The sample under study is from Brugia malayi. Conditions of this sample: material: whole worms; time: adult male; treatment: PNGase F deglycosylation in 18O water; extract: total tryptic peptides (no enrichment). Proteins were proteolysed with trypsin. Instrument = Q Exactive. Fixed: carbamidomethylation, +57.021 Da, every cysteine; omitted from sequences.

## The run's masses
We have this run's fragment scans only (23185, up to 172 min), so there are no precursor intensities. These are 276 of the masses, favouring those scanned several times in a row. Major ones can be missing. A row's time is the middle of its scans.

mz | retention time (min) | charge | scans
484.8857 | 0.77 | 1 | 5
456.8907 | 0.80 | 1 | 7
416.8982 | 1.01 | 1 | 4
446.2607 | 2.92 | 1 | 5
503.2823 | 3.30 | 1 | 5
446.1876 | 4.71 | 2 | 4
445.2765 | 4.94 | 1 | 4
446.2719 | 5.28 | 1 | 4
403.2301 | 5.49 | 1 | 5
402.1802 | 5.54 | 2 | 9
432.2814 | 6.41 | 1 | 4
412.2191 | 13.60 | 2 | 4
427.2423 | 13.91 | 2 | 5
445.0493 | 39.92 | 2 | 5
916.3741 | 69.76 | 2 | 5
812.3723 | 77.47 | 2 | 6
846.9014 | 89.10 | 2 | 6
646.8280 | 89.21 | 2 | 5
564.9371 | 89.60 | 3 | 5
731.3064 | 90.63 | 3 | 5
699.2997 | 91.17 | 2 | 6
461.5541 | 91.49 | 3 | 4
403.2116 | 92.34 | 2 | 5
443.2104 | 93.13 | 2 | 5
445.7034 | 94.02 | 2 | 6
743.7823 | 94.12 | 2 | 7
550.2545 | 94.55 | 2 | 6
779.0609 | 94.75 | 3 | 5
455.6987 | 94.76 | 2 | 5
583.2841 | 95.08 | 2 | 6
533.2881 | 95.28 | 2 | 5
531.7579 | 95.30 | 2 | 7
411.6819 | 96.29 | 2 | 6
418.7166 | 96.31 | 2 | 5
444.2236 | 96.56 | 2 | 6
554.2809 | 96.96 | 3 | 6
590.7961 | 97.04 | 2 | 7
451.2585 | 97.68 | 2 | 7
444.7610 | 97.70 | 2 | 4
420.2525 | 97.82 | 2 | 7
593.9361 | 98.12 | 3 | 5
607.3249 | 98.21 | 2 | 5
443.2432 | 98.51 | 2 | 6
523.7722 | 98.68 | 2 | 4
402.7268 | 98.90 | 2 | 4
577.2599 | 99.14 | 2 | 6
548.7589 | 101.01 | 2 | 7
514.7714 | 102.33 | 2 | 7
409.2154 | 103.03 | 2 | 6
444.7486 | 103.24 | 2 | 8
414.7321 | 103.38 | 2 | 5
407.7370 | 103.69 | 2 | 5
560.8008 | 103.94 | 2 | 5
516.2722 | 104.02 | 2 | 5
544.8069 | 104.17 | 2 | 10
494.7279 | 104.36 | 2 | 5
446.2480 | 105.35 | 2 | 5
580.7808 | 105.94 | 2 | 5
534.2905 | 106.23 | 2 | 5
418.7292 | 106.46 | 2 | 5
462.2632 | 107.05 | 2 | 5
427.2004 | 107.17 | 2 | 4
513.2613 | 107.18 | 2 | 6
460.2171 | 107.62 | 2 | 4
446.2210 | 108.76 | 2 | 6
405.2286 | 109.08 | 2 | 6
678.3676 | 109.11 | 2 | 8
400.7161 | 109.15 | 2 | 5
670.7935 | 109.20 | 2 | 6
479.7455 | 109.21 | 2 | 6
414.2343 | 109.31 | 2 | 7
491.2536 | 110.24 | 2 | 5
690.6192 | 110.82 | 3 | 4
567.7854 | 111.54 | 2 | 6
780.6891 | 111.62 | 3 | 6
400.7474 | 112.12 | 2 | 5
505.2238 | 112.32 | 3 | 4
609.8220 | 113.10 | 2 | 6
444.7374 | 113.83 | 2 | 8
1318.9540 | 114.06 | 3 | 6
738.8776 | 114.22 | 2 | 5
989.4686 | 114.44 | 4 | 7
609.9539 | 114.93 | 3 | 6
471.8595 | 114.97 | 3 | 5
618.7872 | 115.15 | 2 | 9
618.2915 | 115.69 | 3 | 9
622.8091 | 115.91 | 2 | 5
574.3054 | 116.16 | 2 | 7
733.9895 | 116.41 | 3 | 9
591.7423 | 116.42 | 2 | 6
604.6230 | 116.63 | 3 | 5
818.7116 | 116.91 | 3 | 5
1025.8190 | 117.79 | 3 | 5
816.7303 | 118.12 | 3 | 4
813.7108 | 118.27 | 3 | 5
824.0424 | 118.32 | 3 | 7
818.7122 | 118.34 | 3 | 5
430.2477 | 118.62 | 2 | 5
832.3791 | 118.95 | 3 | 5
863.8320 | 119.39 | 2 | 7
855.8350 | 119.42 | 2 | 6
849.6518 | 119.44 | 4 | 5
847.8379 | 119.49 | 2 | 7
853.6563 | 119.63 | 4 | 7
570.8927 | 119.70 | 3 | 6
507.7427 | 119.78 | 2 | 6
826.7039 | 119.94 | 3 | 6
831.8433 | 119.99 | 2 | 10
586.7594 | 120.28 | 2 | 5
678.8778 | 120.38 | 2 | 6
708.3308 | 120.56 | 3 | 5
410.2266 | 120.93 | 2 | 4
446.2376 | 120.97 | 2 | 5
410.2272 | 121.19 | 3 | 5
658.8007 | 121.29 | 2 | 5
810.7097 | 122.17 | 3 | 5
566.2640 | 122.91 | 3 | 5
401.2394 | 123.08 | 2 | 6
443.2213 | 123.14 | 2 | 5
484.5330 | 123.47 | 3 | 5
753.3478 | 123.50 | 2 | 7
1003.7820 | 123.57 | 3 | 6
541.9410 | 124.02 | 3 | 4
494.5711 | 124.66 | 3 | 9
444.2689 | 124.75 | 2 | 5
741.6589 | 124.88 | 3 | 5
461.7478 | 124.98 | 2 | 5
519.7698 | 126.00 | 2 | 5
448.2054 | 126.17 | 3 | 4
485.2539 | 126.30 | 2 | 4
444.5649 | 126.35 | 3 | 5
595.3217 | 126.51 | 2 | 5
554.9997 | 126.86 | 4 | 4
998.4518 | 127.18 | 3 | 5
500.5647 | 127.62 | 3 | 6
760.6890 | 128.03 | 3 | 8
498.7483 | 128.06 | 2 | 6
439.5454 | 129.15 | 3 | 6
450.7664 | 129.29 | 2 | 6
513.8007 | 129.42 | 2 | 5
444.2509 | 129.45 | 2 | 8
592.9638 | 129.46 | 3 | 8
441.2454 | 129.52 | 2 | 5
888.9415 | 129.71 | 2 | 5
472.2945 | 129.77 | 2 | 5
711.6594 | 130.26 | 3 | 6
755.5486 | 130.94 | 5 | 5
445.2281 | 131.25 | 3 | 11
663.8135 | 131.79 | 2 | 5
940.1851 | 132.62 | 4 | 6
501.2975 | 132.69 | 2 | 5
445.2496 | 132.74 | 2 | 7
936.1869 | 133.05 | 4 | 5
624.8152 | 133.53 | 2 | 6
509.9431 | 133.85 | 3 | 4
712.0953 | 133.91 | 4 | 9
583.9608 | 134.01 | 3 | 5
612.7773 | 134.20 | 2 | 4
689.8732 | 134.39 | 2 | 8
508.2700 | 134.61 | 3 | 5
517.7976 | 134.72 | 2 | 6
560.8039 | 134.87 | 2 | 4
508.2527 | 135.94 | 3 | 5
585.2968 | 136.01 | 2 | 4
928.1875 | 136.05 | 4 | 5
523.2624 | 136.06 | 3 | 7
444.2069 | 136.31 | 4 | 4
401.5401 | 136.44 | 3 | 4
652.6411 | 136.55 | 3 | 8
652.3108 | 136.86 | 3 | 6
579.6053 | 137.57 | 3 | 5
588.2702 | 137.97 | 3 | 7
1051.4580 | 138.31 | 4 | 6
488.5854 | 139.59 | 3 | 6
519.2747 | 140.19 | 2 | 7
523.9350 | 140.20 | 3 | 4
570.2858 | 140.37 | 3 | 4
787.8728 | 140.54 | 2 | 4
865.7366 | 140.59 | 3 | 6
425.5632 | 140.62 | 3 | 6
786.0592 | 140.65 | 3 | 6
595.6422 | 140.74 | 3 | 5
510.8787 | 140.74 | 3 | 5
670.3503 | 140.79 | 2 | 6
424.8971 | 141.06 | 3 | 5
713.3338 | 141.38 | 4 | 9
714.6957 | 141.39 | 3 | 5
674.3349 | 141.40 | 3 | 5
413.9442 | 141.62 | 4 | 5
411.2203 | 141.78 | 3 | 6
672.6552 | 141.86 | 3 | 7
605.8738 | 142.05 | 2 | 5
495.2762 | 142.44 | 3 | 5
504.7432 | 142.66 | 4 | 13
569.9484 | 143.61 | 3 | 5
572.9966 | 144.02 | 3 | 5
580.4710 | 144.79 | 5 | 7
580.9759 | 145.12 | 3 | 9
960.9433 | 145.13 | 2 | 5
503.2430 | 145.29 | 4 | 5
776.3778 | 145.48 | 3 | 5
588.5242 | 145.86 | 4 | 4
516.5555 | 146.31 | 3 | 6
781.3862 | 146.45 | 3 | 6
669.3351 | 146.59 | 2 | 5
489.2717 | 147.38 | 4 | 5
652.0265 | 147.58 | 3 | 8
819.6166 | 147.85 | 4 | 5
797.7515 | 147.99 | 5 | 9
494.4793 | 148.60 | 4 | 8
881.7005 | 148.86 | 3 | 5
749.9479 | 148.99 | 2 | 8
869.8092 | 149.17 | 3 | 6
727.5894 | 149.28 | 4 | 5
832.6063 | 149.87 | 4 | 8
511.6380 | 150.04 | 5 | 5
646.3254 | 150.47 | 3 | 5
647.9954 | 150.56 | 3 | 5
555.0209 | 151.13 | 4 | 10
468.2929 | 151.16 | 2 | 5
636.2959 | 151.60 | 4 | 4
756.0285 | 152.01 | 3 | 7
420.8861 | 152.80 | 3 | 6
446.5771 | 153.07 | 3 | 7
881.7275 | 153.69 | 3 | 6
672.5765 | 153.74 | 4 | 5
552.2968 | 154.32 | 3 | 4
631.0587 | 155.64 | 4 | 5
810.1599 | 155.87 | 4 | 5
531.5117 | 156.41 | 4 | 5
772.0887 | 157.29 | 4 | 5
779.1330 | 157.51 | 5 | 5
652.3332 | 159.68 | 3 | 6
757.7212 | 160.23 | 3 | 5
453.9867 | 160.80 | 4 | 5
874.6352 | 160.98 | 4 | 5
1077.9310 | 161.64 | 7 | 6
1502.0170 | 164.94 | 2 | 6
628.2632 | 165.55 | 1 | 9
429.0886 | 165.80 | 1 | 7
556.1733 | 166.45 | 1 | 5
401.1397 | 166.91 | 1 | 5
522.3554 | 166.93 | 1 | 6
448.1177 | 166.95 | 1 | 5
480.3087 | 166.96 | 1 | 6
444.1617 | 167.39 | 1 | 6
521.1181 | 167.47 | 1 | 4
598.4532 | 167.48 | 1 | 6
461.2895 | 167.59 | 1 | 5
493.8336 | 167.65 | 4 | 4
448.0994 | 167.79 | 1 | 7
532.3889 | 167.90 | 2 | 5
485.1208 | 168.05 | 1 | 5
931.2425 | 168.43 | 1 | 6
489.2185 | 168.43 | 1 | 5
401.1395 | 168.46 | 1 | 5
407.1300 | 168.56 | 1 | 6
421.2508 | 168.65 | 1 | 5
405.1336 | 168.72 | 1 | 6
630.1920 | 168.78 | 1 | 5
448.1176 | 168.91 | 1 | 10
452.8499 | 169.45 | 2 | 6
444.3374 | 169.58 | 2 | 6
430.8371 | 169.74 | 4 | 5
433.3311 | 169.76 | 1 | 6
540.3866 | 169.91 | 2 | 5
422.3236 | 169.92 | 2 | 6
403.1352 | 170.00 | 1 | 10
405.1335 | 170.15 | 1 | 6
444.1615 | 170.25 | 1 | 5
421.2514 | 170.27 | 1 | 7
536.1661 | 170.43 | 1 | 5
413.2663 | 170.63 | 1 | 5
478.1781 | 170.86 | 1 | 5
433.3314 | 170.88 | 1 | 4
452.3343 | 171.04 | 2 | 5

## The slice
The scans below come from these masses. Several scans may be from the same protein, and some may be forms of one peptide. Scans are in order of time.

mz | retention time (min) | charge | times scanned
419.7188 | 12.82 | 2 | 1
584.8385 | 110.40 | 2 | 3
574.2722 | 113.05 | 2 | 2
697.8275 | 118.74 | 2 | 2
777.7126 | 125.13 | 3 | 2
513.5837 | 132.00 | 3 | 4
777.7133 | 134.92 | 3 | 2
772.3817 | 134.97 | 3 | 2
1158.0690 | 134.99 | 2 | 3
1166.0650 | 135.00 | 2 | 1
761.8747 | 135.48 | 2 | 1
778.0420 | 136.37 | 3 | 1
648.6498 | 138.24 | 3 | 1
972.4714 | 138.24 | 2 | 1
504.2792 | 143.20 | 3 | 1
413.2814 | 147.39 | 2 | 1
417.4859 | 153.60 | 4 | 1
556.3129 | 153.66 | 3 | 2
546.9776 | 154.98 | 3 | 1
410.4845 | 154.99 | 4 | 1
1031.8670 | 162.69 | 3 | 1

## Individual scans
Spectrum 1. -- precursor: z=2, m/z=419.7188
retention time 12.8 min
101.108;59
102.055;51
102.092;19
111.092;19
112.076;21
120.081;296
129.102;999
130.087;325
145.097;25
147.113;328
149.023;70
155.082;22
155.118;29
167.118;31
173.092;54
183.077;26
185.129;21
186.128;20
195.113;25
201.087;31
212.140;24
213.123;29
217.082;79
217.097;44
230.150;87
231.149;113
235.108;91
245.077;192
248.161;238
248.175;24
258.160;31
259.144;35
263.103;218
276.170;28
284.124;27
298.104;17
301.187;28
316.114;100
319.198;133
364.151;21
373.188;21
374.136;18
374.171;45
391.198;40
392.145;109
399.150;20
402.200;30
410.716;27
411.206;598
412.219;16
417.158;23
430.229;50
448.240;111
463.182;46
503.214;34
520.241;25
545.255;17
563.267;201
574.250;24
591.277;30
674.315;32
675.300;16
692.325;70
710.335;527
Top hit: KFDEATK, probability 0.99
From: Intermediate filament protein (Q17181)
Peak labels: 101.108 [a1] | 102.055 [immonium E] | 120.081 [immonium F] | 129.102 [y1-18] | 130.087 [y1-17] | 145.097 [internal AT-28] | 147.113 [y1] | 155.082 [internal AT-18] | 173.092 [internal AT] | 183.077 [internal EA-18] | 201.087 [internal EA] | 217.082 [internal DE-28] | 230.150 [y2-18] | 235.108 [internal FD-28] | 245.077 [internal DE] | 248.161 [y2] | 248.175 [a2] | 258.160 [b2-18] | 259.144 [b2-17] | 263.103 [internal FD] | 276.170 [b2] | 298.104 [internal DEA-18] | 301.187 [y3-18] | 316.114 [internal DEA] | 319.198 [y3] | 373.188 [b3-18] | 374.136 [internal FDE-18] | 374.171 [b3-17] | 391.198 [b3] | 392.145 [internal FDE] | 410.716 [prec-18^2] | 411.206 [prec-17^2] | 430.229 [y4-18] | 448.240 [y4] | 463.182 [internal FDEA] | 503.214 [b4-17] | 520.241 [b4] | 545.255 [y5-18] | 563.267 [y5] | 574.250 [b5-17] | 591.277 [b5] | 674.315 [b6-18] | 675.300 [b6-17] | 692.325 [b6] | 710.335 [y6]

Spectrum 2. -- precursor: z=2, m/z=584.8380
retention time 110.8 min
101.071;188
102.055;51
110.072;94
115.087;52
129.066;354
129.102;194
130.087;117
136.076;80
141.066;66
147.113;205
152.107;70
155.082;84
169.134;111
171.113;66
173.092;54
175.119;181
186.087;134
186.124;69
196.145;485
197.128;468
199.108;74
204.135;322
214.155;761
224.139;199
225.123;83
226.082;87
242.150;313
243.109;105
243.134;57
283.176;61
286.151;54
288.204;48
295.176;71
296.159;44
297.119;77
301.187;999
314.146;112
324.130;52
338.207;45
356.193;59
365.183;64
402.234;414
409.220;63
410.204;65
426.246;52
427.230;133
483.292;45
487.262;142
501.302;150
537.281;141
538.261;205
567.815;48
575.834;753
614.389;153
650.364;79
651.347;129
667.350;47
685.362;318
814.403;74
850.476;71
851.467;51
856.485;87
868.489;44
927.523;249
Top hit: QIANQIVTPGK, probability 0.99
From: Fructose-bisphosphate aldolase (bma-aldo-1, A0A0H5S7G0)
Peak labels: 101.071 [a1] | 129.102 [y1-18] | 130.087 [y1-17] | 147.113 [y1] | 155.082 [internal PG] | 171.113 [internal TP-28] | 186.087 [internal AN] | 186.124 [y2-18] | 199.108 [internal TP] | 204.135 [y2] | 214.155 [a2] | 224.139 [b2-18] | 225.123 [b2-17] | 242.150 [b2] | 243.109 [internal NQ] | 283.176 [y3-18] | 295.176 [b3-18] | 296.159 [b3-17] | 301.187 [y3] | 314.146 [internal ANQ] | 356.193 [internal NQI] | 402.234 [y4] | 409.220 [b4-18] | 410.204 [b4-17] | 427.230 [b4] | 483.292 [y5-18] | 501.302 [y5] | 537.281 [b5-18] | 538.261 [b5-17] | 575.834 [prec-18^2] | 614.389 [y6] | 650.364 [b6-18] | 651.347 [b6-17] | 850.476 [b8-18] | 851.467 [b8-17] | 856.485 [y8] | 868.489 [b8] | 927.523 [y9]

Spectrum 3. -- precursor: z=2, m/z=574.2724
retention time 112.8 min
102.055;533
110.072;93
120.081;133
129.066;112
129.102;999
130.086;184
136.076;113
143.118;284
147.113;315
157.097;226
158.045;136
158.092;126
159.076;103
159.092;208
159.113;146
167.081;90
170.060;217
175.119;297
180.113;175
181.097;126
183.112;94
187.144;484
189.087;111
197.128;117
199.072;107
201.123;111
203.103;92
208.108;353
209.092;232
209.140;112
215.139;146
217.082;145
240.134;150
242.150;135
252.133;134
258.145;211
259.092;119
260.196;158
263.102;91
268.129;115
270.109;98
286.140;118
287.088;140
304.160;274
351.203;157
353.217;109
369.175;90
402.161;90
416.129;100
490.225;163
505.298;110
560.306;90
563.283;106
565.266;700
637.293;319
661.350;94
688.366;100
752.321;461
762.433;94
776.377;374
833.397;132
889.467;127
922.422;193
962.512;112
Top hit: QPAVDFGEER, probability 0.99
From: arginine kinase (Bm4803, A0A0H5S1A6)
Peak labels: 102.055 [immonium E] | 120.081 [immonium F] | 158.092 [y1-17] | 175.119 [y1] | 208.108 [b2-18] | 209.092 [b2-17] | 286.140 [internal AVD] | 304.160 [y2] | 490.225 [y4] | 565.266 [prec-18^2] | 637.293 [y5] | 752.321 [y6] | 922.422 [y8]

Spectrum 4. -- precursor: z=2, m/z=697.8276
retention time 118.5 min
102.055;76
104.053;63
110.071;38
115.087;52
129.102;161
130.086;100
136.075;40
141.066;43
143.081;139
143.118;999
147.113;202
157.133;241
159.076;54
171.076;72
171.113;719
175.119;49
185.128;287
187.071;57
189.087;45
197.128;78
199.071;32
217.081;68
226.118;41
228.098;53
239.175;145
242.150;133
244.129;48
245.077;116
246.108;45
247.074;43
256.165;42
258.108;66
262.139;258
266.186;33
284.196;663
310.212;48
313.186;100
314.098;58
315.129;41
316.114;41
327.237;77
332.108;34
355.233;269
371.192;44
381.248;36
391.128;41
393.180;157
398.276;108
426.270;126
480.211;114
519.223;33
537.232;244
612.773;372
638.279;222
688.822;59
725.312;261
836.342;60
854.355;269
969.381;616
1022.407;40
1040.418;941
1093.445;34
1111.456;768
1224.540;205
Top hit: GILAADESTGSMDK, probability 0.99
From: Fructose-bisphosphate aldolase (bma-aldo-1, A0A0H5S7G0)
Peak labels: 102.055 [immonium E] | 104.053 [immonium M] | 115.087 [internal AA-28] | 129.102 [y1-18] | 130.086 [y1-17] | 141.066 [internal TG-18] | 143.081 [internal AA] | 143.118 [a2] | 147.113 [y1] | 157.133 [internal LA-28] | 159.076 [internal TG] | 171.076 [internal ST-18] | 171.113 [b2] | 185.128 [internal LA] | 187.071 [internal AD] | 189.087 [internal ST] | 199.071 [internal ES-18] | 217.081 [internal ES] | 228.098 [internal STG-18] | 244.129 [y2-18] | 245.077 [internal DE] | 246.108 [internal STG] | 247.074 [internal MD] | 256.165 [internal LAA] | 258.108 [internal AAD] | 262.139 [y2] | 266.186 [b3-18] | 284.196 [b3] | 314.098 [internal DES-18] | 316.114 [internal ADE] | 327.237 [a4] | 332.108 [internal DES] | 355.233 [b4] | 371.192 [internal LAAD] | 391.128 [internal GSMD] | 393.180 [y3] | 398.276 [a5] | 426.270 [b5] | 480.211 [y4] | 519.223 [y5-18] | 537.232 [y5] | 612.773 [y12^2] | 638.279 [y6] | 688.822 [prec-18^2] | 725.312 [y7] | 836.342 [y8-18] | 854.355 [y8] | 969.381 [y9] | 1022.407 [y10-18] | 1040.418 [y10] | 1093.445 [y11-18] | 1111.456 [y11] | 1224.540 [y12]

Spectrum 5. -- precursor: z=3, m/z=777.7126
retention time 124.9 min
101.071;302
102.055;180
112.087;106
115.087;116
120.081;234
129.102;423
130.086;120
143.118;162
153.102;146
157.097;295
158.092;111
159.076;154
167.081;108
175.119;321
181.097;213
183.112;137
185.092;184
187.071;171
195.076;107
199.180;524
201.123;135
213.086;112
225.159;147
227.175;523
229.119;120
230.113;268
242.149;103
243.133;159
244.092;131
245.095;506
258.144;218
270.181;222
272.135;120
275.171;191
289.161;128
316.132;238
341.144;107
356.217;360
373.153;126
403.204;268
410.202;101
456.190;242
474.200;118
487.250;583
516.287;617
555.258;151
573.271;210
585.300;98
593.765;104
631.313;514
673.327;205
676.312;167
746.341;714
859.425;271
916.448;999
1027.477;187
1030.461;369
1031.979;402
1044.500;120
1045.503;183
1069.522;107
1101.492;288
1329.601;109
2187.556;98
Top hit: GVIPM[Oxidation]AGTVGEGTTQGLDDLNNR, probability 0.99
From: Fructose-bisphosphate aldolase (bma-aldo-1, A0A0H5S7G0)
Peak labels: 101.071 [immonium Q] | 102.055 [immonium E] | 112.087 [immonium R-17] | 129.102 [a2] | 157.097 [b2] | 158.092 [y1-17] | 175.119 [y1] | 230.113 [internal AGT] | 244.092 [internal GEG] | 258.144 [internal GTV] | 270.181 [b3] | 272.135 [y2-17] | 289.161 [y2] | 316.132 [internal PM[Oxidation]A] | 373.153 [internal PM[Oxidation]AG] | 403.204 [y3] | 474.200 [internal PM[Oxidation]AGT] | 516.287 [y4] | 573.271 [internal PM[Oxidation]AGTV] | 585.300 [b6] | 631.313 [y5] | 746.341 [y6] | 859.425 [y7] | 916.448 [y8] | 1027.477 [y9-17] | 1044.500 [y9]

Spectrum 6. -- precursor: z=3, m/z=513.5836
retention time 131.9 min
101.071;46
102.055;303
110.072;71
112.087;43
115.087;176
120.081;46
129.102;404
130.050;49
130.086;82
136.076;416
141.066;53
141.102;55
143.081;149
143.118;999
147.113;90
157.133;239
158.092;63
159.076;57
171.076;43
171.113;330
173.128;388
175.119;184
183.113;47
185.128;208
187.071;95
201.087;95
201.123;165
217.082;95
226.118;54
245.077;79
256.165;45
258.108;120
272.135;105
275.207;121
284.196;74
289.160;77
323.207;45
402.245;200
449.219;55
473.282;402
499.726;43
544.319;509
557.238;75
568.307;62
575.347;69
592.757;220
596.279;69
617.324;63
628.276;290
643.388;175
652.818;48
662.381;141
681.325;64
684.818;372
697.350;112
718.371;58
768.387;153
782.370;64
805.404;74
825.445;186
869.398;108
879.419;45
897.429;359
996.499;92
Compared with scan 4, the neutral mass is about 144.09 Da heavier. Recurring here: that scan's b2, b3 and y1. Shifted by that mass, divided by the ion's charge: scan 4's y5 to 681.325 (y6 here), y6 to 782.370 (y7 here), y7 to 869.398 (y8 here), y12^2 to 684.818 (y13^2 here).
Top hit: GILAADESTGSM[Oxidation]DKK, probability 0.99
From: Fructose-bisphosphate aldolase (bma-aldo-1, A0A0H5S7G0)
Peak labels: 102.055 [immonium E] | 129.102 [y1-18] | 130.086 [y1-17] | 143.118 [a2] | 147.113 [y1] | 171.113 [b2] | 256.165 [internal LAA] | 258.108 [internal AAD] | 275.207 [y2] | 284.196 [b3] | 499.726 [y9^2] | 557.238 [y10^2] | 592.757 [y11^2] | 596.279 [y12-64^2] | 617.324 [y6-64] | 628.276 [y12^2] | 652.818 [y13-64^2] | 681.325 [y6] | 684.818 [y13^2] | 718.371 [y7-64] | 782.370 [y7] | 805.404 [y8-64] | 869.398 [y8] | 897.429 [b10-18]

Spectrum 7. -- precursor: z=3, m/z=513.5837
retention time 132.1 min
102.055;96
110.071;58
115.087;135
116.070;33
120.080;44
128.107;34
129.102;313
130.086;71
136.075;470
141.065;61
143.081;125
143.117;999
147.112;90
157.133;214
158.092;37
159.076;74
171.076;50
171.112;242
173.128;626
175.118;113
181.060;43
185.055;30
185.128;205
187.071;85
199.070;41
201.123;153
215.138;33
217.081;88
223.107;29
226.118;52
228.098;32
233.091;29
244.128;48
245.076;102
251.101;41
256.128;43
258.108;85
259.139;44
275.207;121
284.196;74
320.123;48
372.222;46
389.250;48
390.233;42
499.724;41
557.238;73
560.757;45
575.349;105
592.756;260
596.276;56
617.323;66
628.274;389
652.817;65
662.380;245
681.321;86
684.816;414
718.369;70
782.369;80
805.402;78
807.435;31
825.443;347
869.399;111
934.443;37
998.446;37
The same precursor as scan 6 and at about the same time. Shared peaks include scan 6's y6, y7, y8, y9^2, y10^2, y11^2, y12^2 and y13^2.
Top hit: GILAADESTGSM[Oxidation]DKK, probability 0.99
From: Fructose-bisphosphate aldolase (bma-aldo-1, A0A0H5S7G0)
Peak labels: 102.055 [immonium E] | 129.102 [y1-18] | 130.086 [y1-17] | 143.117 [a2] | 147.112 [y1] | 171.112 [b2] | 258.108 [internal AAD] | 275.207 [y2] | 284.196 [b3] | 372.222 [y3-18] | 390.233 [y3] | 499.724 [y9^2] | 557.238 [y10^2] | 560.757 [y11-64^2] | 592.756 [y11^2] | 596.276 [y12-64^2] | 617.323 [y6-64] | 628.274 [y12^2] | 652.817 [y13-64^2] | 681.321 [y6] | 684.816 [y13^2] | 718.369 [y7-64] | 782.369 [y7] | 805.402 [y8-64] | 869.399 [y8] | 934.443 [y9-64] | 998.446 [y9]

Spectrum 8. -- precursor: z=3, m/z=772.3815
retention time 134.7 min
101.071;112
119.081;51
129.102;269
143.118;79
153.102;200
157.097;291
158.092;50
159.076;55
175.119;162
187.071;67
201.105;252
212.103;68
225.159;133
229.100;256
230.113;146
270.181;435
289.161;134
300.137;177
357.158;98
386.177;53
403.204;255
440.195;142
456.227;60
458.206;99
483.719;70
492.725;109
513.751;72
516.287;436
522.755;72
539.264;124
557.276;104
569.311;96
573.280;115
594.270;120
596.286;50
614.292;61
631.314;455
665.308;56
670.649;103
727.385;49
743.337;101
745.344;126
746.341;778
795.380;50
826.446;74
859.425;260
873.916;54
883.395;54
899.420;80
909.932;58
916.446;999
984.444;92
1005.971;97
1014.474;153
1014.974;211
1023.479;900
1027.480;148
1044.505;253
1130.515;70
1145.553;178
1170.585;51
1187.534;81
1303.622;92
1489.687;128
Against scan 5, the neutral mass is about 15.99 Da lighter. Shared peaks include scan 5's y2, y3, y4, y5, y6, y7, y8 and y9. Moved by the same mass: scan 5's b6 to 569.311.
Top hit: GVIPMAGTVGEGTTQGLDDLNNR, probability 0.99
From: Fructose-bisphosphate aldolase (bma-aldo-1, A0A0H5S7G0)
Peak labels: 101.071 [immonium Q] | 129.102 [a2] | 157.097 [b2] | 158.092 [y1-17] | 159.076 [internal GT] | 175.119 [y1] | 187.071 [internal GE] | 201.105 [internal PM-28] | 212.103 [internal TQ-18] | 229.100 [internal PM] | 230.113 [internal TQ] | 270.181 [b3] | 289.161 [y2] | 300.137 [internal PMA] | 357.158 [internal PMAG] | 386.177 [y3-17] | 403.204 [y3] | 458.206 [internal PMAGT] | 513.751 [y9-18^2] | 516.287 [y4] | 522.755 [y9^2] | 557.276 [internal PMAGTV] | 569.311 [b6] | 573.280 [y10^2] | 614.292 [y5-17] | 631.314 [y5] | 727.385 [b8] | 745.344 [y14^2] | 746.341 [y6] | 826.446 [b9] | 859.425 [y7] | 873.916 [y17^2] | 899.420 [y8-17] | 916.446 [y8] | 1014.474 [y20-18^2] | 1014.974 [y20-17^2] | 1023.479 [y20^2] | 1027.480 [y9-17] | 1044.505 [y9] | 1145.553 [y10] | 1170.585 [b13] | 1303.622 [y12] | 1489.687 [y14]

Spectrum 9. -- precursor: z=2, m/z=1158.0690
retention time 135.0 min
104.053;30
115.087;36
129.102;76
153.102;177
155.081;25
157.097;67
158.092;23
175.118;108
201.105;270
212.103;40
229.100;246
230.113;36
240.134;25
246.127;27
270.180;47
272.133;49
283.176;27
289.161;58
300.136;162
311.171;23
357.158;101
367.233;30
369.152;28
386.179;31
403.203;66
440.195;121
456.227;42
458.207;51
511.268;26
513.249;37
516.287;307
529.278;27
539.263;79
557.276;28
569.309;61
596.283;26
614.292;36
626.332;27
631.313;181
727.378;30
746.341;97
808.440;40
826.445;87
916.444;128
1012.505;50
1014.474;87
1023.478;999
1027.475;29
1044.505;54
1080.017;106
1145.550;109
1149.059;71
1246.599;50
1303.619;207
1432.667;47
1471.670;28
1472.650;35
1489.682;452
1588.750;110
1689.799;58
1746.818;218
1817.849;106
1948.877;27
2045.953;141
The same neutral mass as scan 8, in a different charge state and at about the same time. The peaks in common include that scan's y5, y6, y8, y9, y10, y12, y14 and y20^2.
Top hit: GVIPMAGTVGEGTTQGLDDLNNR, probability 0.99
From: Fructose-bisphosphate aldolase (bma-aldo-1, A0A0H5S7G0)
Peak labels: 104.053 [immonium M] | 129.102 [a2] | 157.097 [b2] | 158.092 [y1-17] | 175.118 [y1] | 201.105 [internal PM-28] | 212.103 [internal TQ-18] | 229.100 [internal PM] | 230.113 [internal TQ] | 270.180 [b3] | 272.133 [y2-17] | 289.161 [y2] | 300.136 [internal PMA] | 357.158 [internal PMAG] | 367.233 [b4] | 386.179 [y3-17] | 403.203 [y3] | 458.207 [internal PMAGT] | 516.287 [y4] | 557.276 [internal PMAGTV] | 569.309 [b6] | 614.292 [y5-17] | 626.332 [b7] | 631.313 [y5] | 727.378 [b8] | 746.341 [y6] | 808.440 [b9-18] | 826.445 [b9] | 916.444 [y8] | 1012.505 [b11] | 1014.474 [y20-18^2] | 1023.478 [y20^2] | 1027.475 [y9-17] | 1044.505 [y9] | 1080.017 [y21^2] | 1145.550 [y10] | 1149.059 [prec-18^2] | 1246.599 [y11] | 1303.619 [y12] | 1432.667 [y13] | 1471.670 [y14-18] | 1472.650 [y14-17] | 1489.682 [y14] | 1588.750 [y15] | 1689.799 [y16] | 1746.818 [y17] | 1817.849 [y18] | 2045.953 [y20]

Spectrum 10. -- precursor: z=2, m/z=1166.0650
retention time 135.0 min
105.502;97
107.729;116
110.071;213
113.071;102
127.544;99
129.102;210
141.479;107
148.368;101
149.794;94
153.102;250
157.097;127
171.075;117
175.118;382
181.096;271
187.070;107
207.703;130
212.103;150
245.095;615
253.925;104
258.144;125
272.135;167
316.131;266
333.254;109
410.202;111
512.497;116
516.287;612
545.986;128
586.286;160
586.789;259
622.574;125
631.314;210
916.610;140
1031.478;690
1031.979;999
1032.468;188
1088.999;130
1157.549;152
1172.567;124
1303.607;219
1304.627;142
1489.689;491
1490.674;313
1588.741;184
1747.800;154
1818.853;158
Same neutral mass as scan 5, in a different charge state, but 10 min later. Recurring here: scan 5's b2, y1, y4 and y5.
Top hit: GVIPM[Oxidation]AGTVGEGTTQGLDDLNNR, probability 0.90
From: Fructose-bisphosphate aldolase (bma-aldo-1, A0A0H5S7G0)
Peak labels: 129.102 [a2] | 157.097 [b2] | 175.118 [y1] | 258.144 [internal GTV] | 272.135 [y2-17] | 316.131 [internal PM[Oxidation]A] | 516.287 [y4] | 631.314 [y5] | 1031.478 [y20^2] | 1031.979 [y20^2 M+1] | 1157.549 [prec-17^2] | 1303.607 [y12] | 1489.689 [y14] | 1588.741 [y15]

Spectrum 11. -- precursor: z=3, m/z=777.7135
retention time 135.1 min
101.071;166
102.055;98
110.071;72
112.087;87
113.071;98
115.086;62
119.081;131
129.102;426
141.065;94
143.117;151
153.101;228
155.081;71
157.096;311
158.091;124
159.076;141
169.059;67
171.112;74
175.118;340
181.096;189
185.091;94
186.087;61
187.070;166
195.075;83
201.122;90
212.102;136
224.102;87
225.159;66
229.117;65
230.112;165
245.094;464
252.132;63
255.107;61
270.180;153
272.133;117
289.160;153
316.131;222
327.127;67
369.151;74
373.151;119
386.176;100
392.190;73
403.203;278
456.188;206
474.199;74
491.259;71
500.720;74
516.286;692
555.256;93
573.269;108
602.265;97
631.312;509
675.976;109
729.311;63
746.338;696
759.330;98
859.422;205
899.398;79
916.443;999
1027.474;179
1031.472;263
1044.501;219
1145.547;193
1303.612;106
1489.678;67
Same precursor as scan 5, but 10 min later. Shared peaks include scan 5's y2, y3, y4, y5, y6, y7, y8 and y9.
Top hit: GVIPM[Oxidation]AGTVGEGTTQGLDDLNNR, probability 0.99
From: Fructose-bisphosphate aldolase (bma-aldo-1, A0A0H5S7G0)
Peak labels: 101.071 [immonium Q] | 102.055 [immonium E] | 112.087 [immonium R-17] | 129.102 [a2] | 141.065 [internal GT-18] | 143.117 [internal GL-28] | 157.096 [b2] | 158.091 [y1-17] | 159.076 [internal GT] | 169.059 [internal GE-18] | 171.112 [internal GL] | 175.118 [y1] | 186.087 [internal QG] | 187.070 [internal GE] | 201.122 [internal TV] | 212.102 [internal TQ-18] | 229.117 [internal LD] | 230.112 [internal TQ] | 245.094 [internal PM[Oxidation]] | 270.180 [b3] | 272.133 [y2-17] | 289.160 [y2] | 316.131 [internal PM[Oxidation]A] | 373.151 [internal PM[Oxidation]AG] | 386.176 [y3-17] | 403.203 [y3] | 474.199 [internal PM[Oxidation]AGT] | 516.286 [y4] | 573.269 [internal PM[Oxidation]AGTV] | 631.312 [y5] | 729.311 [y6-17] | 746.338 [y6] | 859.422 [y7] | 916.443 [y8] | 1027.474 [y9-17] | 1031.472 [y20^2] | 1044.501 [y9] | 1145.547 [y10] | 1303.612 [y12] | 1489.678 [y14]

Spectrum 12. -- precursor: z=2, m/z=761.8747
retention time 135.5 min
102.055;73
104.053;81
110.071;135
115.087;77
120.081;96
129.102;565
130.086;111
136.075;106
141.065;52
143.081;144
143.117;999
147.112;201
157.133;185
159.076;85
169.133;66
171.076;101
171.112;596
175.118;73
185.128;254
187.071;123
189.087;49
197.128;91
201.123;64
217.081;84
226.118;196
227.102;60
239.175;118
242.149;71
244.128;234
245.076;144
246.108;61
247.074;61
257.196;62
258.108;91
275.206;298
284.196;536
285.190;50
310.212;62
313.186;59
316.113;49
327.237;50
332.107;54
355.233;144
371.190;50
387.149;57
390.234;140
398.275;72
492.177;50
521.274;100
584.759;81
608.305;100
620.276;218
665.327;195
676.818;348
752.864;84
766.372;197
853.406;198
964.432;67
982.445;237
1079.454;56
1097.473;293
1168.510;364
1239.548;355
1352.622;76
Against scan 6, this peptide measures about 15.99 Da lighter. The peaks in common include that scan's b2, b3, y1 and y2. Moved by the same mass, divided by the ion's charge: that scan's y6 to 665.327, y7 to 766.372, y8 to 853.406, y11^2 to 584.759, y12^2 to 620.276.
Top hit: GILAADESTGSMDKK, probability 0.99
From: Fructose-bisphosphate aldolase (bma-aldo-1, A0A0H5S7G0)
Peak labels: 102.055 [immonium E] | 104.053 [immonium M] | 115.087 [internal AA-28] | 129.102 [y1-18] | 130.086 [y1-17] | 141.065 [internal TG-18] | 143.081 [internal AA] | 143.117 [a2] | 147.112 [y1] | 157.133 [internal LA-28] | 159.076 [internal TG] | 171.076 [internal ST-18] | 171.112 [b2] | 185.128 [internal LA] | 187.071 [internal AD] | 189.087 [internal ST] | 217.081 [internal ES] | 244.128 [internal DK] | 245.076 [internal DE] | 246.108 [internal STG] | 247.074 [internal MD] | 257.196 [y2-18] | 258.108 [internal AAD] | 275.206 [y2] | 284.196 [b3] | 316.113 [internal ADE] | 327.237 [a4] | 332.107 [internal DES] | 355.233 [b4] | 371.190 [internal LAAD] | 387.149 [internal AADE] | 390.234 [y3] | 521.274 [y4] | 584.759 [y11^2] | 608.305 [y5] | 620.276 [y12^2] | 665.327 [y6] | 676.818 [y13^2] | 752.864 [prec-18^2] | 766.372 [y7] | 853.406 [y8] | 964.432 [y9-18] | 982.445 [y9] | 1079.454 [y10-18] | 1097.473 [y10] | 1168.510 [y11] | 1239.548 [y12] | 1352.622 [y13]

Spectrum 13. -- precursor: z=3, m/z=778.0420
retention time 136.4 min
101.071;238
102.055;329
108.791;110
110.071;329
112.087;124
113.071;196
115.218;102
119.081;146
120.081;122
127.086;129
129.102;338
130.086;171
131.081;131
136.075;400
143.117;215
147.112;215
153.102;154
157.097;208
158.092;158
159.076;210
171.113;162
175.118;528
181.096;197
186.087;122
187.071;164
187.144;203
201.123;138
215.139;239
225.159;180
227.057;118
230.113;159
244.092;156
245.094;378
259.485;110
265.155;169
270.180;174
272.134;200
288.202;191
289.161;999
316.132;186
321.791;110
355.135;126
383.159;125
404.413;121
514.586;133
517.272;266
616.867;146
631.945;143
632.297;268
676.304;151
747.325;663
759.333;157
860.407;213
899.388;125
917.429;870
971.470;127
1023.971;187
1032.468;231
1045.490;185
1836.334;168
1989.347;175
Top hit: GVIPM[Oxidation]AGTVGEGTTQGLDDLN[Deamidated]NR, probability 0.50; GVIP[Oxidation]MAGTVGEGTTQGLDDLN[Deamidated]NR, probability 0.40
From: Fructose-bisphosphate aldolase (bma-aldo-1, A0A0H5S7G0)
Peak labels, taking the likeliest candidate: 101.071 [immonium Q] | 102.055 [immonium E] | 112.087 [immonium R-17] | 129.102 [a2] | 157.097 [b2] | 158.092 [y1-17] | 175.118 [y1] | 230.113 [internal AGT] | 244.092 [internal GEG] | 270.180 [b3] | 272.134 [y2-17] | 289.161 [y2] | 316.132 [internal PM[Oxidation]A] | 517.272 [y4] | 632.297 [y5] | 747.325 [y6] | 860.407 [y7] | 917.429 [y8] | 1045.490 [y9]

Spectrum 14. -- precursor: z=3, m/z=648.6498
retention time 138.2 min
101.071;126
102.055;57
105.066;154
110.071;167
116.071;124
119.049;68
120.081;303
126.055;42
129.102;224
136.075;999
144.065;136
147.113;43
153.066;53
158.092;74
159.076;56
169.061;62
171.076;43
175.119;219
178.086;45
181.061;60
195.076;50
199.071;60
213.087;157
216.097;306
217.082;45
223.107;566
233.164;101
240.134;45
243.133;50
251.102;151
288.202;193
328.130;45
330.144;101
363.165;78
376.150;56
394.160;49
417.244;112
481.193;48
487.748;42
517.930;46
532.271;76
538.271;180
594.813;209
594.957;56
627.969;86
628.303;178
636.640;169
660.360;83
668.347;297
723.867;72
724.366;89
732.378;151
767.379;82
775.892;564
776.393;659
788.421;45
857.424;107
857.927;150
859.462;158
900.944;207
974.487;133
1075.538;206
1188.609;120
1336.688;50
Top hit: [Acetyl]-TSYSQFLTDAQKDELR, probability 0.99
From: Fructose-bisphosphate aldolase (bma-aldo-1, A0A0H5S7G0)
Peak labels: 101.071 [immonium Q] | 102.055 [immonium E] | 116.071 [a1] | 120.081 [immonium F] | 136.075 [immonium Y] | 144.065 [b1] | 158.092 [y1-17] | 175.119 [y1] | 199.071 [internal TD-18] | 213.087 [b2-18] | 216.097 [internal SQ] | 217.082 [internal TD] | 223.107 [internal SY-28] | 243.133 [internal EL] | 251.102 [internal SY] | 288.202 [y2] | 363.165 [internal SQF] | 376.150 [b3-18] | 394.160 [b3] | 417.244 [y3] | 481.193 [b4] | 487.748 [y8^2] | 532.271 [y4] | 538.271 [y9^2] | 594.813 [y10^2] | 660.360 [y5] | 668.347 [y11^2] | 723.867 [y12-17^2] | 724.366 [y12-17^2 M+1] | 732.378 [y12^2] | 767.379 [y13-17^2] | 775.892 [y13^2] | 776.393 [y13^2 M+1] | 788.421 [y6] | 857.424 [y14^2] | 857.927 [y14^2 M+1] | 859.462 [y7] | 900.944 [y15^2] | 974.487 [y8] | 1075.538 [y9] | 1188.609 [y10]

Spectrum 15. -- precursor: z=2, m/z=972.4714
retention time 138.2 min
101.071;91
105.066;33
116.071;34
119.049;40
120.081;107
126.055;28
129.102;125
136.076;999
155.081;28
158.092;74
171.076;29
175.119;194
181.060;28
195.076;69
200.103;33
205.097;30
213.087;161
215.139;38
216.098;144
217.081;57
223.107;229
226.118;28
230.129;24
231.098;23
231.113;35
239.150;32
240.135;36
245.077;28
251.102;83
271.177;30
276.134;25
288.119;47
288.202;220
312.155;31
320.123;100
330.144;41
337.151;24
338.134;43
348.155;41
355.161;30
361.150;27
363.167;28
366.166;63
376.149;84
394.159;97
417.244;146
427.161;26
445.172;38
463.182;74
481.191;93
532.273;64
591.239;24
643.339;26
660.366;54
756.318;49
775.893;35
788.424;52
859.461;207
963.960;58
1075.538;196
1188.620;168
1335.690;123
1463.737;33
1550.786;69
The same neutral mass as scan 14, in a different charge state and at about the same time. Recurring here: scan 14's y3, y4, y5, y6, y7, y9, y10 and y13^2.
Top hit: [Acetyl]-TSYSQFLTDAQKDELR, probability 0.99
From: Fructose-bisphosphate aldolase (bma-aldo-1, A0A0H5S7G0)
Peak labels: 101.071 [immonium Q] | 116.071 [a1] | 120.081 [immonium F] | 136.076 [immonium Y] | 158.092 [y1-17] | 175.119 [y1] | 200.103 [internal AQ] | 213.087 [b2-18] | 215.139 [internal LT] | 216.098 [internal SQ] | 217.081 [internal TD] | 223.107 [internal SY-28] | 231.098 [b2] | 245.077 [internal DE] | 251.102 [internal SY] | 271.177 [y2-17] | 276.134 [internal QF] | 288.119 [internal TDA] | 288.202 [y2] | 320.123 [internal SYS-18] | 338.134 [internal SYS] | 363.167 [internal SQF] | 366.166 [a3] | 376.149 [b3-18] | 394.159 [b3] | 417.244 [y3] | 463.182 [b4-18] | 481.191 [b4] | 532.273 [y4] | 591.239 [b5-18] | 643.339 [y5-17] | 660.366 [y5] | 756.318 [b6] | 775.893 [y13^2] | 788.424 [y6] | 859.461 [y7] | 963.960 [prec-17^2] | 1075.538 [y9] | 1188.620 [y10] | 1335.690 [y11] | 1463.737 [y12] | 1550.786 [y13]

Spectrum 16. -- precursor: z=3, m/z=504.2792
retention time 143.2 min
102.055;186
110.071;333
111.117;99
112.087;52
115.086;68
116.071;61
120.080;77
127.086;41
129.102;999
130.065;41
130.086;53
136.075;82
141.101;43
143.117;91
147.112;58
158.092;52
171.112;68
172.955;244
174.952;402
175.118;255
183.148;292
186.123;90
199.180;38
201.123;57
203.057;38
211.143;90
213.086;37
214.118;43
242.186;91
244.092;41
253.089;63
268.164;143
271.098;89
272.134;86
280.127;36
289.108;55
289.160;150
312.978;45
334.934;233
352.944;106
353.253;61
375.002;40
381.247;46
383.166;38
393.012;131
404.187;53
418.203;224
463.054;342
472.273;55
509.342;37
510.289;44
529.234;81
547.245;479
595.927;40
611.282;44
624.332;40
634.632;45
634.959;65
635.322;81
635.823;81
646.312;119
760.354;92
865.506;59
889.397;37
Top hit: LKPIGLENVEENR, probability 0.99
From: Fructose-bisphosphate aldolase (bma-aldo-1, A0A0H5S7G0)
Peak labels: 102.055 [immonium E] | 112.087 [immonium R-17] | 158.092 [y1-17] | 175.118 [y1] | 242.186 [b2] | 268.164 [internal PIG] | 272.134 [y2-17] | 289.160 [y2] | 381.247 [internal PIGL] | 418.203 [y3] | 509.342 [b5] | 510.289 [internal PIGLE] | 529.234 [y4-18] | 547.245 [y4] | 624.332 [internal PIGLEN] | 635.322 [y11^2] | 635.823 [y11^2 M+1] | 646.312 [y5] | 760.354 [y6] | 865.506 [b8] | 889.397 [y7]

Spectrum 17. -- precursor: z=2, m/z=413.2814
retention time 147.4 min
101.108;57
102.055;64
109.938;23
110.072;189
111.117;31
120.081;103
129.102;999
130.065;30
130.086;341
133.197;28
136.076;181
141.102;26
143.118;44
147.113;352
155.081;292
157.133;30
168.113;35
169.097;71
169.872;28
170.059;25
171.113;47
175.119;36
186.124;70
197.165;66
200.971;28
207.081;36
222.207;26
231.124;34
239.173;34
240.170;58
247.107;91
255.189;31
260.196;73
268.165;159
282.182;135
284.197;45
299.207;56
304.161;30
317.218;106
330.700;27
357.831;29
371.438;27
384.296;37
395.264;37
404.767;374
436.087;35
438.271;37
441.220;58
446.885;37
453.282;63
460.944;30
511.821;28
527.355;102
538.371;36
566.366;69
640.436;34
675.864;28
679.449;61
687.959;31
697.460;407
Top hit: KGILPGIK, probability 0.99
From: Fructose-bisphosphate aldolase (bma-aldo-1, A0A0H5S7G0)
Peak labels: 101.108 [a1] | 129.102 [y1-18] | 130.086 [y1-17] | 143.118 [internal GI-28] | 147.113 [y1] | 155.081 [internal PG] | 168.113 [b2-18] | 169.097 [b2-17] | 171.113 [internal GI] | 186.124 [b2] | 260.196 [y2] | 268.165 [internal LPG] | 282.182 [b3-17] | 284.197 [internal GIL] | 299.207 [b3] | 317.218 [y3] | 395.264 [b4-17] | 404.767 [prec-17^2] | 527.355 [y5] | 538.371 [a6] | 566.366 [b6] | 640.436 [y6] | 679.449 [b7] | 697.460 [y7]

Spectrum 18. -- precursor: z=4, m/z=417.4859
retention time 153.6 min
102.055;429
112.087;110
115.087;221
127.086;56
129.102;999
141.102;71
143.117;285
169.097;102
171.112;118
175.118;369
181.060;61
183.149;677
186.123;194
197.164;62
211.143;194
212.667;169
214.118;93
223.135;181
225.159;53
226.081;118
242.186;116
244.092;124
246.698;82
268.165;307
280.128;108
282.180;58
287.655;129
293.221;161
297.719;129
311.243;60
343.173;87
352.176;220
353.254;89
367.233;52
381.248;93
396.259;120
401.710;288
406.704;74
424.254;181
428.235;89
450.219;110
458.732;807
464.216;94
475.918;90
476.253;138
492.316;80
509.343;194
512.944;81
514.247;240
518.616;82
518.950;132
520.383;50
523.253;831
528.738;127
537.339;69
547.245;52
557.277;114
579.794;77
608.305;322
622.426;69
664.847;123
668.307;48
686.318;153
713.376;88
Against scan 16, the neutral mass is about 156.10 Da heavier. Recurring here: that scan's b2, b5 and y1. Shifted by that mass, divided by the ion's charge: scan 16's y11^2 to 713.376 (y12^2 here).
Top hit: LKPIGLENVEENRR, probability 0.99
From: Fructose-bisphosphate aldolase (bma-aldo-1, A0A0H5S7G0)
Peak labels: 102.055 [immonium E] | 112.087 [immonium R-17] | 143.117 [internal IG-28] | 171.112 [internal IG] | 175.118 [y1] | 183.149 [internal PI-28] | 186.123 [internal NV-28] | 211.143 [internal PI] | 214.118 [internal NV] | 223.135 [y3^2] | 225.159 [b2-17] | 226.081 [internal EN-18] | 242.186 [b2] | 244.092 [internal EN] | 268.165 [internal PIG] | 287.655 [y4^2] | 311.243 [a3] | 343.173 [y5-18^2] | 352.176 [y5^2] | 367.233 [b7-18^2] | 381.248 [internal PIGL] | 396.259 [internal KPIG] | 401.710 [y6^2] | 424.254 [b8-18^2] | 428.235 [y3-17] | 450.219 [y7-17^2] | 458.732 [y7^2] | 475.918 [y12^3] | 476.253 [y12^3 M+1] | 492.316 [b5-17] | 509.343 [b5] | 514.247 [y8-18^2] | 518.616 [y13^3] | 518.950 [y13^3 M+1] | 523.253 [y8^2] | 557.277 [y4-17] | 579.794 [y9^2] | 608.305 [y10^2] | 622.426 [b6] | 664.847 [y11^2] | 686.318 [y5-17] | 713.376 [y12^2]

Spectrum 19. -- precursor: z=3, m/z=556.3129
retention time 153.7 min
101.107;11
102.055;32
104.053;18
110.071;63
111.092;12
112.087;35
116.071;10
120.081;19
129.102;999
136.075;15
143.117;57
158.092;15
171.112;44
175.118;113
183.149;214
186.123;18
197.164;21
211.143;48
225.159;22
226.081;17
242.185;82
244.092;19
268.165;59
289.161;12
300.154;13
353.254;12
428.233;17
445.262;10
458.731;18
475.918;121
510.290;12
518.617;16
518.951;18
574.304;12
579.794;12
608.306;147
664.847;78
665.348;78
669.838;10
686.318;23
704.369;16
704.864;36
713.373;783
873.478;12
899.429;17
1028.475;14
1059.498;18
Same neutral mass as scan 18, at another charge and at about the same time. Shared peaks include that scan's y1, y7^2, y9^2, y10^2, y11^2, y12^2, y12^3 and y13^3.
Top hit: LKPIGLENVEENRR, probability 0.99
From: Fructose-bisphosphate aldolase (bma-aldo-1, A0A0H5S7G0)
Peak labels: 101.107 [immonium K] | 102.055 [immonium E] | 112.087 [immonium R-17] | 143.117 [internal IG-28] | 158.092 [y1-17] | 171.112 [internal IG] | 175.118 [y1] | 183.149 [internal PI-28] | 211.143 [internal PI] | 225.159 [b2-17] | 226.081 [internal EN-18] | 242.185 [b2] | 244.092 [internal EN] | 268.165 [internal PIG] | 300.154 [internal GLE] | 428.233 [y3-17] | 445.262 [y3] | 458.731 [y7^2] | 475.918 [y12^3] | 510.290 [internal PIGLE] | 518.617 [y13^3] | 518.951 [y13^3 M+1] | 574.304 [y4] | 579.794 [y9^2] | 608.306 [y10^2] | 664.847 [y11^2] | 665.348 [y11^2 M+1] | 686.318 [y5-17] | 704.369 [y12-18^2] | 704.864 [y12-17^2] | 713.373 [y12^2] | 899.429 [y7-17] | 1028.475 [y8-17]

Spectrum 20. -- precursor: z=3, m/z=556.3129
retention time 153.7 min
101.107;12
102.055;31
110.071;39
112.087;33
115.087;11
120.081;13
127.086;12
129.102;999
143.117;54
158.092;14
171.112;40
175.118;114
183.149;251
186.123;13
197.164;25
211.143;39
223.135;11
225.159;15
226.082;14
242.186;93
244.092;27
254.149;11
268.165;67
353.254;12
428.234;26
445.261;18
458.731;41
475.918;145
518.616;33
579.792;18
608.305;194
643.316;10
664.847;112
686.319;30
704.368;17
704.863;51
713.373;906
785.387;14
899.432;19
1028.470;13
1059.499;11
The same precursor as scan 19 and at about the same time. Recurring here: scan 19's y3, y7^2, y9^2, y10^2, y11^2, y12^2, y12^3 and y13^3.
Top hit: LKPIGLENVEENRR, probability 0.99
From: Fructose-bisphosphate aldolase (bma-aldo-1, A0A0H5S7G0)
Peak labels: 101.107 [immonium K] | 102.055 [immonium E] | 112.087 [immonium R-17] | 143.117 [internal IG-28] | 158.092 [y1-17] | 171.112 [internal IG] | 175.118 [y1] | 183.149 [internal PI-28] | 211.143 [internal PI] | 223.135 [y3^2] | 225.159 [b2-17] | 226.082 [internal EN-18] | 242.186 [b2] | 244.092 [internal EN] | 268.165 [internal PIG] | 428.234 [y3-17] | 445.261 [y3] | 458.731 [y7^2] | 475.918 [y12^3] | 518.616 [y13^3] | 579.792 [y9^2] | 608.305 [y10^2] | 664.847 [y11^2] | 686.319 [y5-17] | 704.368 [y12-18^2] | 704.863 [y12-17^2] | 713.373 [y12^2] | 785.387 [y6-17] | 899.432 [y7-17] | 1028.470 [y8-17]

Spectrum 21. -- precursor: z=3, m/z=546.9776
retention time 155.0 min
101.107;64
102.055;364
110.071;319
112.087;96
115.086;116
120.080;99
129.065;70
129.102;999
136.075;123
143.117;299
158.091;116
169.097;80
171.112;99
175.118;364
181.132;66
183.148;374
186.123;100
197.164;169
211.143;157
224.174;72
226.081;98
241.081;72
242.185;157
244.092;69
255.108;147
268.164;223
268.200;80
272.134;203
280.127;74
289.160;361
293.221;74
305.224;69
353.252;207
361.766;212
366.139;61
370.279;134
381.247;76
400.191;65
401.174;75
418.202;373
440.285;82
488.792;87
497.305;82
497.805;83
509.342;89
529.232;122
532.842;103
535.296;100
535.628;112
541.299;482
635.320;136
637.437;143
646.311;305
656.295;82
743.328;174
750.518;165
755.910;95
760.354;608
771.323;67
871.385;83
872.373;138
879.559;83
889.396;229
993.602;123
Against scan 16, the neutral mass is about 128.10 Da heavier. Recurring here: scan 16's y1, y2, y3, y5, y6, y7 and y11^2. Moved by the same mass: scan 16's b2 to 370.279 (b3 here), b5 to 637.437 (b6 here), b8 to 993.602 (b9 here).
Top hit: KLKPIGLENVEENR, probability 0.99
From: Fructose-bisphosphate aldolase (bma-aldo-1, A0A0H5S7G0)
Peak labels: 101.107 [a1] | 102.055 [immonium E] | 112.087 [immonium R-17] | 143.117 [internal IG-28] | 158.091 [y1-17] | 171.112 [internal IG] | 175.118 [y1] | 183.148 [internal PI-28] | 211.143 [internal PI] | 224.174 [b2-18] | 226.081 [internal EN-18] | 242.185 [b2] | 244.092 [internal EN] | 268.164 [internal PIG] | 272.134 [y2-17] | 289.160 [y2] | 353.252 [b3-17] | 370.279 [b3] | 381.247 [internal PIGL] | 400.191 [y3-18] | 401.174 [y3-17] | 418.202 [y3] | 440.285 [b8^2] | 488.792 [b9-17^2] | 497.305 [b9^2] | 497.805 [b9^2 M+1] | 529.232 [y4-18] | 541.299 [prec-17^3] | 635.320 [y11^2] | 637.437 [b6] | 646.311 [y5] | 743.328 [y6-17] | 750.518 [b7] | 755.910 [y13^2] | 760.354 [y6] | 871.385 [y7-18] | 872.373 [y7-17] | 879.559 [b8] | 889.396 [y7] | 993.602 [b9]

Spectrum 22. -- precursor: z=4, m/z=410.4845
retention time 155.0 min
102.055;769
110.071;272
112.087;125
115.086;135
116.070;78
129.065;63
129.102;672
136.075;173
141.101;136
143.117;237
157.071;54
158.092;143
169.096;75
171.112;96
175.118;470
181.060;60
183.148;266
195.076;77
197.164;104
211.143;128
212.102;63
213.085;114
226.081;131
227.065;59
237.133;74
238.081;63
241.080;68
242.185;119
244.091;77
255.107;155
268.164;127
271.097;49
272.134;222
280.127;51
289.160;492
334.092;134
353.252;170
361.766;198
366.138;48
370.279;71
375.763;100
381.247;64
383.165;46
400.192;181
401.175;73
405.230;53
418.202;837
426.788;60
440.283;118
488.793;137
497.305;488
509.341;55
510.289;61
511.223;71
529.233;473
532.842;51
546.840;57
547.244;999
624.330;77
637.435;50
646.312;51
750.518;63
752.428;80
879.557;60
The same neutral mass as scan 21, in a different charge state and at about the same time. Shared peaks include that scan's b7, b8, b8^2, b9^2, y1, y2, y3 and y5.
Top hit: KLKPIGLENVEENR, probability 0.99
From: Fructose-bisphosphate aldolase (bma-aldo-1, A0A0H5S7G0)
Peak labels: 102.055 [immonium E] | 112.087 [immonium R-17] | 143.117 [internal IG-28] | 158.092 [y1-17] | 171.112 [internal IG] | 175.118 [y1] | 183.148 [internal PI-28] | 211.143 [internal PI] | 226.081 [internal EN-18] | 242.185 [b2] | 244.091 [internal EN] | 268.164 [internal PIG] | 272.134 [y2-17] | 289.160 [y2] | 353.252 [b3-17] | 370.279 [b3] | 375.763 [b7^2] | 381.247 [internal PIGL] | 400.192 [y3-18] | 401.175 [y3-17] | 418.202 [y3] | 440.283 [b8^2] | 488.793 [b9-17^2] | 497.305 [b9^2] | 510.289 [internal PIGLE] | 529.233 [y4-18] | 546.840 [b10^2] | 547.244 [y4] | 624.330 [internal PIGLEN] | 637.435 [b6] | 646.312 [y5] | 750.518 [b7] | 879.557 [b8]

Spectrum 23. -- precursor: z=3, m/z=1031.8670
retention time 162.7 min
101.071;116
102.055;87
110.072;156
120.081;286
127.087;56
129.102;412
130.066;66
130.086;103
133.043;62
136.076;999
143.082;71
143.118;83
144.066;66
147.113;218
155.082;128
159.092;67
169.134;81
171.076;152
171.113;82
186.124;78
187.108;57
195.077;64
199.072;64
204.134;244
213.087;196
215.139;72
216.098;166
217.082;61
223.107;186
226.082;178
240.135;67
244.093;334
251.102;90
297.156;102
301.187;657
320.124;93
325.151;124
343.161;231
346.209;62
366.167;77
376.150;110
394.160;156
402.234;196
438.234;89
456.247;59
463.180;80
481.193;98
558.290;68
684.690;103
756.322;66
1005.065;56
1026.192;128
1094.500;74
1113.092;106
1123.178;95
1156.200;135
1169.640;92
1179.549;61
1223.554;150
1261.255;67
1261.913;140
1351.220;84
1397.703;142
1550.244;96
Relative to scan 15, this peptide measures about 1149.65 Da heavier. Shared peaks include scan 15's b3, b4 and b6.
Top hit: [Acetyl]-TSYSQFLTDAQKDELRQIANQIVTPGK, probability 0.90
From: Fructose-bisphosphate aldolase (bma-aldo-1, A0A0H5S7G0)
Peak labels: 101.071 [immonium Q] | 102.055 [immonium E] | 120.081 [immonium F] | 127.087 [internal PG-28] | 129.102 [y1-18] | 130.086 [y1-17] | 136.076 [immonium Y] | 144.066 [b1] | 147.113 [y1] | 155.082 [internal PG] | 186.124 [y2-18] | 187.108 [y2-17] | 199.072 [internal TD-18] | 204.134 [y2] | 213.087 [b2-18] | 215.139 [internal LT] | 216.098 [internal SQ] | 217.082 [internal TD] | 223.107 [internal SY-28] | 251.102 [internal SY] | 301.187 [y3] | 366.167 [a3] | 376.150 [b3-18] | 394.160 [b3] | 402.234 [y4] | 463.180 [b4-18] | 481.193 [b4] | 756.322 [b6] | 1005.065 [y18^2] | 1026.192 [prec-17^3] | 1113.092 [y20^2] | 1169.640 [y21^2]

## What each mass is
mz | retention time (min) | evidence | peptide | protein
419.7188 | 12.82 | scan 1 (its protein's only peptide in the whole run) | KFDEATK | Intermediate filament protein (Q17181) (rests on one peptide)
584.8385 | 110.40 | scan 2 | QIANQIVTPGK | bma-aldo-1
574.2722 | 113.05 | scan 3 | QPAVDFGEER | arginine kinase (A0A0H5S1A6)
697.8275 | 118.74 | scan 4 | GILAADESTGSMDK | bma-aldo-1
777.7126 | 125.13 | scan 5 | GVIPM[Oxidation]AGTVGEGTTQGLDDLNNR | bma-aldo-1
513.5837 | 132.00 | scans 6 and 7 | GILAADESTGSM[Oxidation]DKK | bma-aldo-1
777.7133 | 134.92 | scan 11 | GVIPM[Oxidation]AGTVGEGTTQGLDDLNNR | bma-aldo-1
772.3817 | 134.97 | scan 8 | GVIPMAGTVGEGTTQGLDDLNNR | bma-aldo-1
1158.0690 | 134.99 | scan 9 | GVIPMAGTVGEGTTQGLDDLNNR | bma-aldo-1
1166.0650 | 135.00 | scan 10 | GVIPM[Oxidation]AGTVGEGTTQGLDDLNNR | bma-aldo-1
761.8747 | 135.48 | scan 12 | GILAADESTGSMDKK | bma-aldo-1
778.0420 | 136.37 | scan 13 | GVIPM[Oxidation]AGTVGEGTTQGLDDLN[Deamidated]NR (site uncertain) | bma-aldo-1
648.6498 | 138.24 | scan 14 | [Acetyl]-TSYSQFLTDAQKDELR | bma-aldo-1
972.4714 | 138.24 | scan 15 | [Acetyl]-TSYSQFLTDAQKDELR | bma-aldo-1
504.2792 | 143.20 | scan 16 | LKPIGLENVEENR | bma-aldo-1
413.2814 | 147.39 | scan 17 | KGILPGIK | bma-aldo-1
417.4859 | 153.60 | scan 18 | LKPIGLENVEENRR | bma-aldo-1
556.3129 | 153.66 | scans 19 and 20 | LKPIGLENVEENRR | bma-aldo-1
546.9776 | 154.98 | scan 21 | KLKPIGLENVEENR | bma-aldo-1
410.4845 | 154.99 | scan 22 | KLKPIGLENVEENR | bma-aldo-1
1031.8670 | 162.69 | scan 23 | [Acetyl]-TSYSQFLTDAQKDELRQIANQIVTPGK | bma-aldo-1

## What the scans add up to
- Scans 2, 4, 5, 6, 7, 8, 9, 10, 11, 12, 13, 14, 15, 16, 17, 18, 19, 20, 21, 22 and 23: 10 peptides of Fructose-bisphosphate aldolase (bma-aldo-1, A0A0H5S7G0). These scans cover residues 2-57, 101-108 and 112-134 of its 363 residues.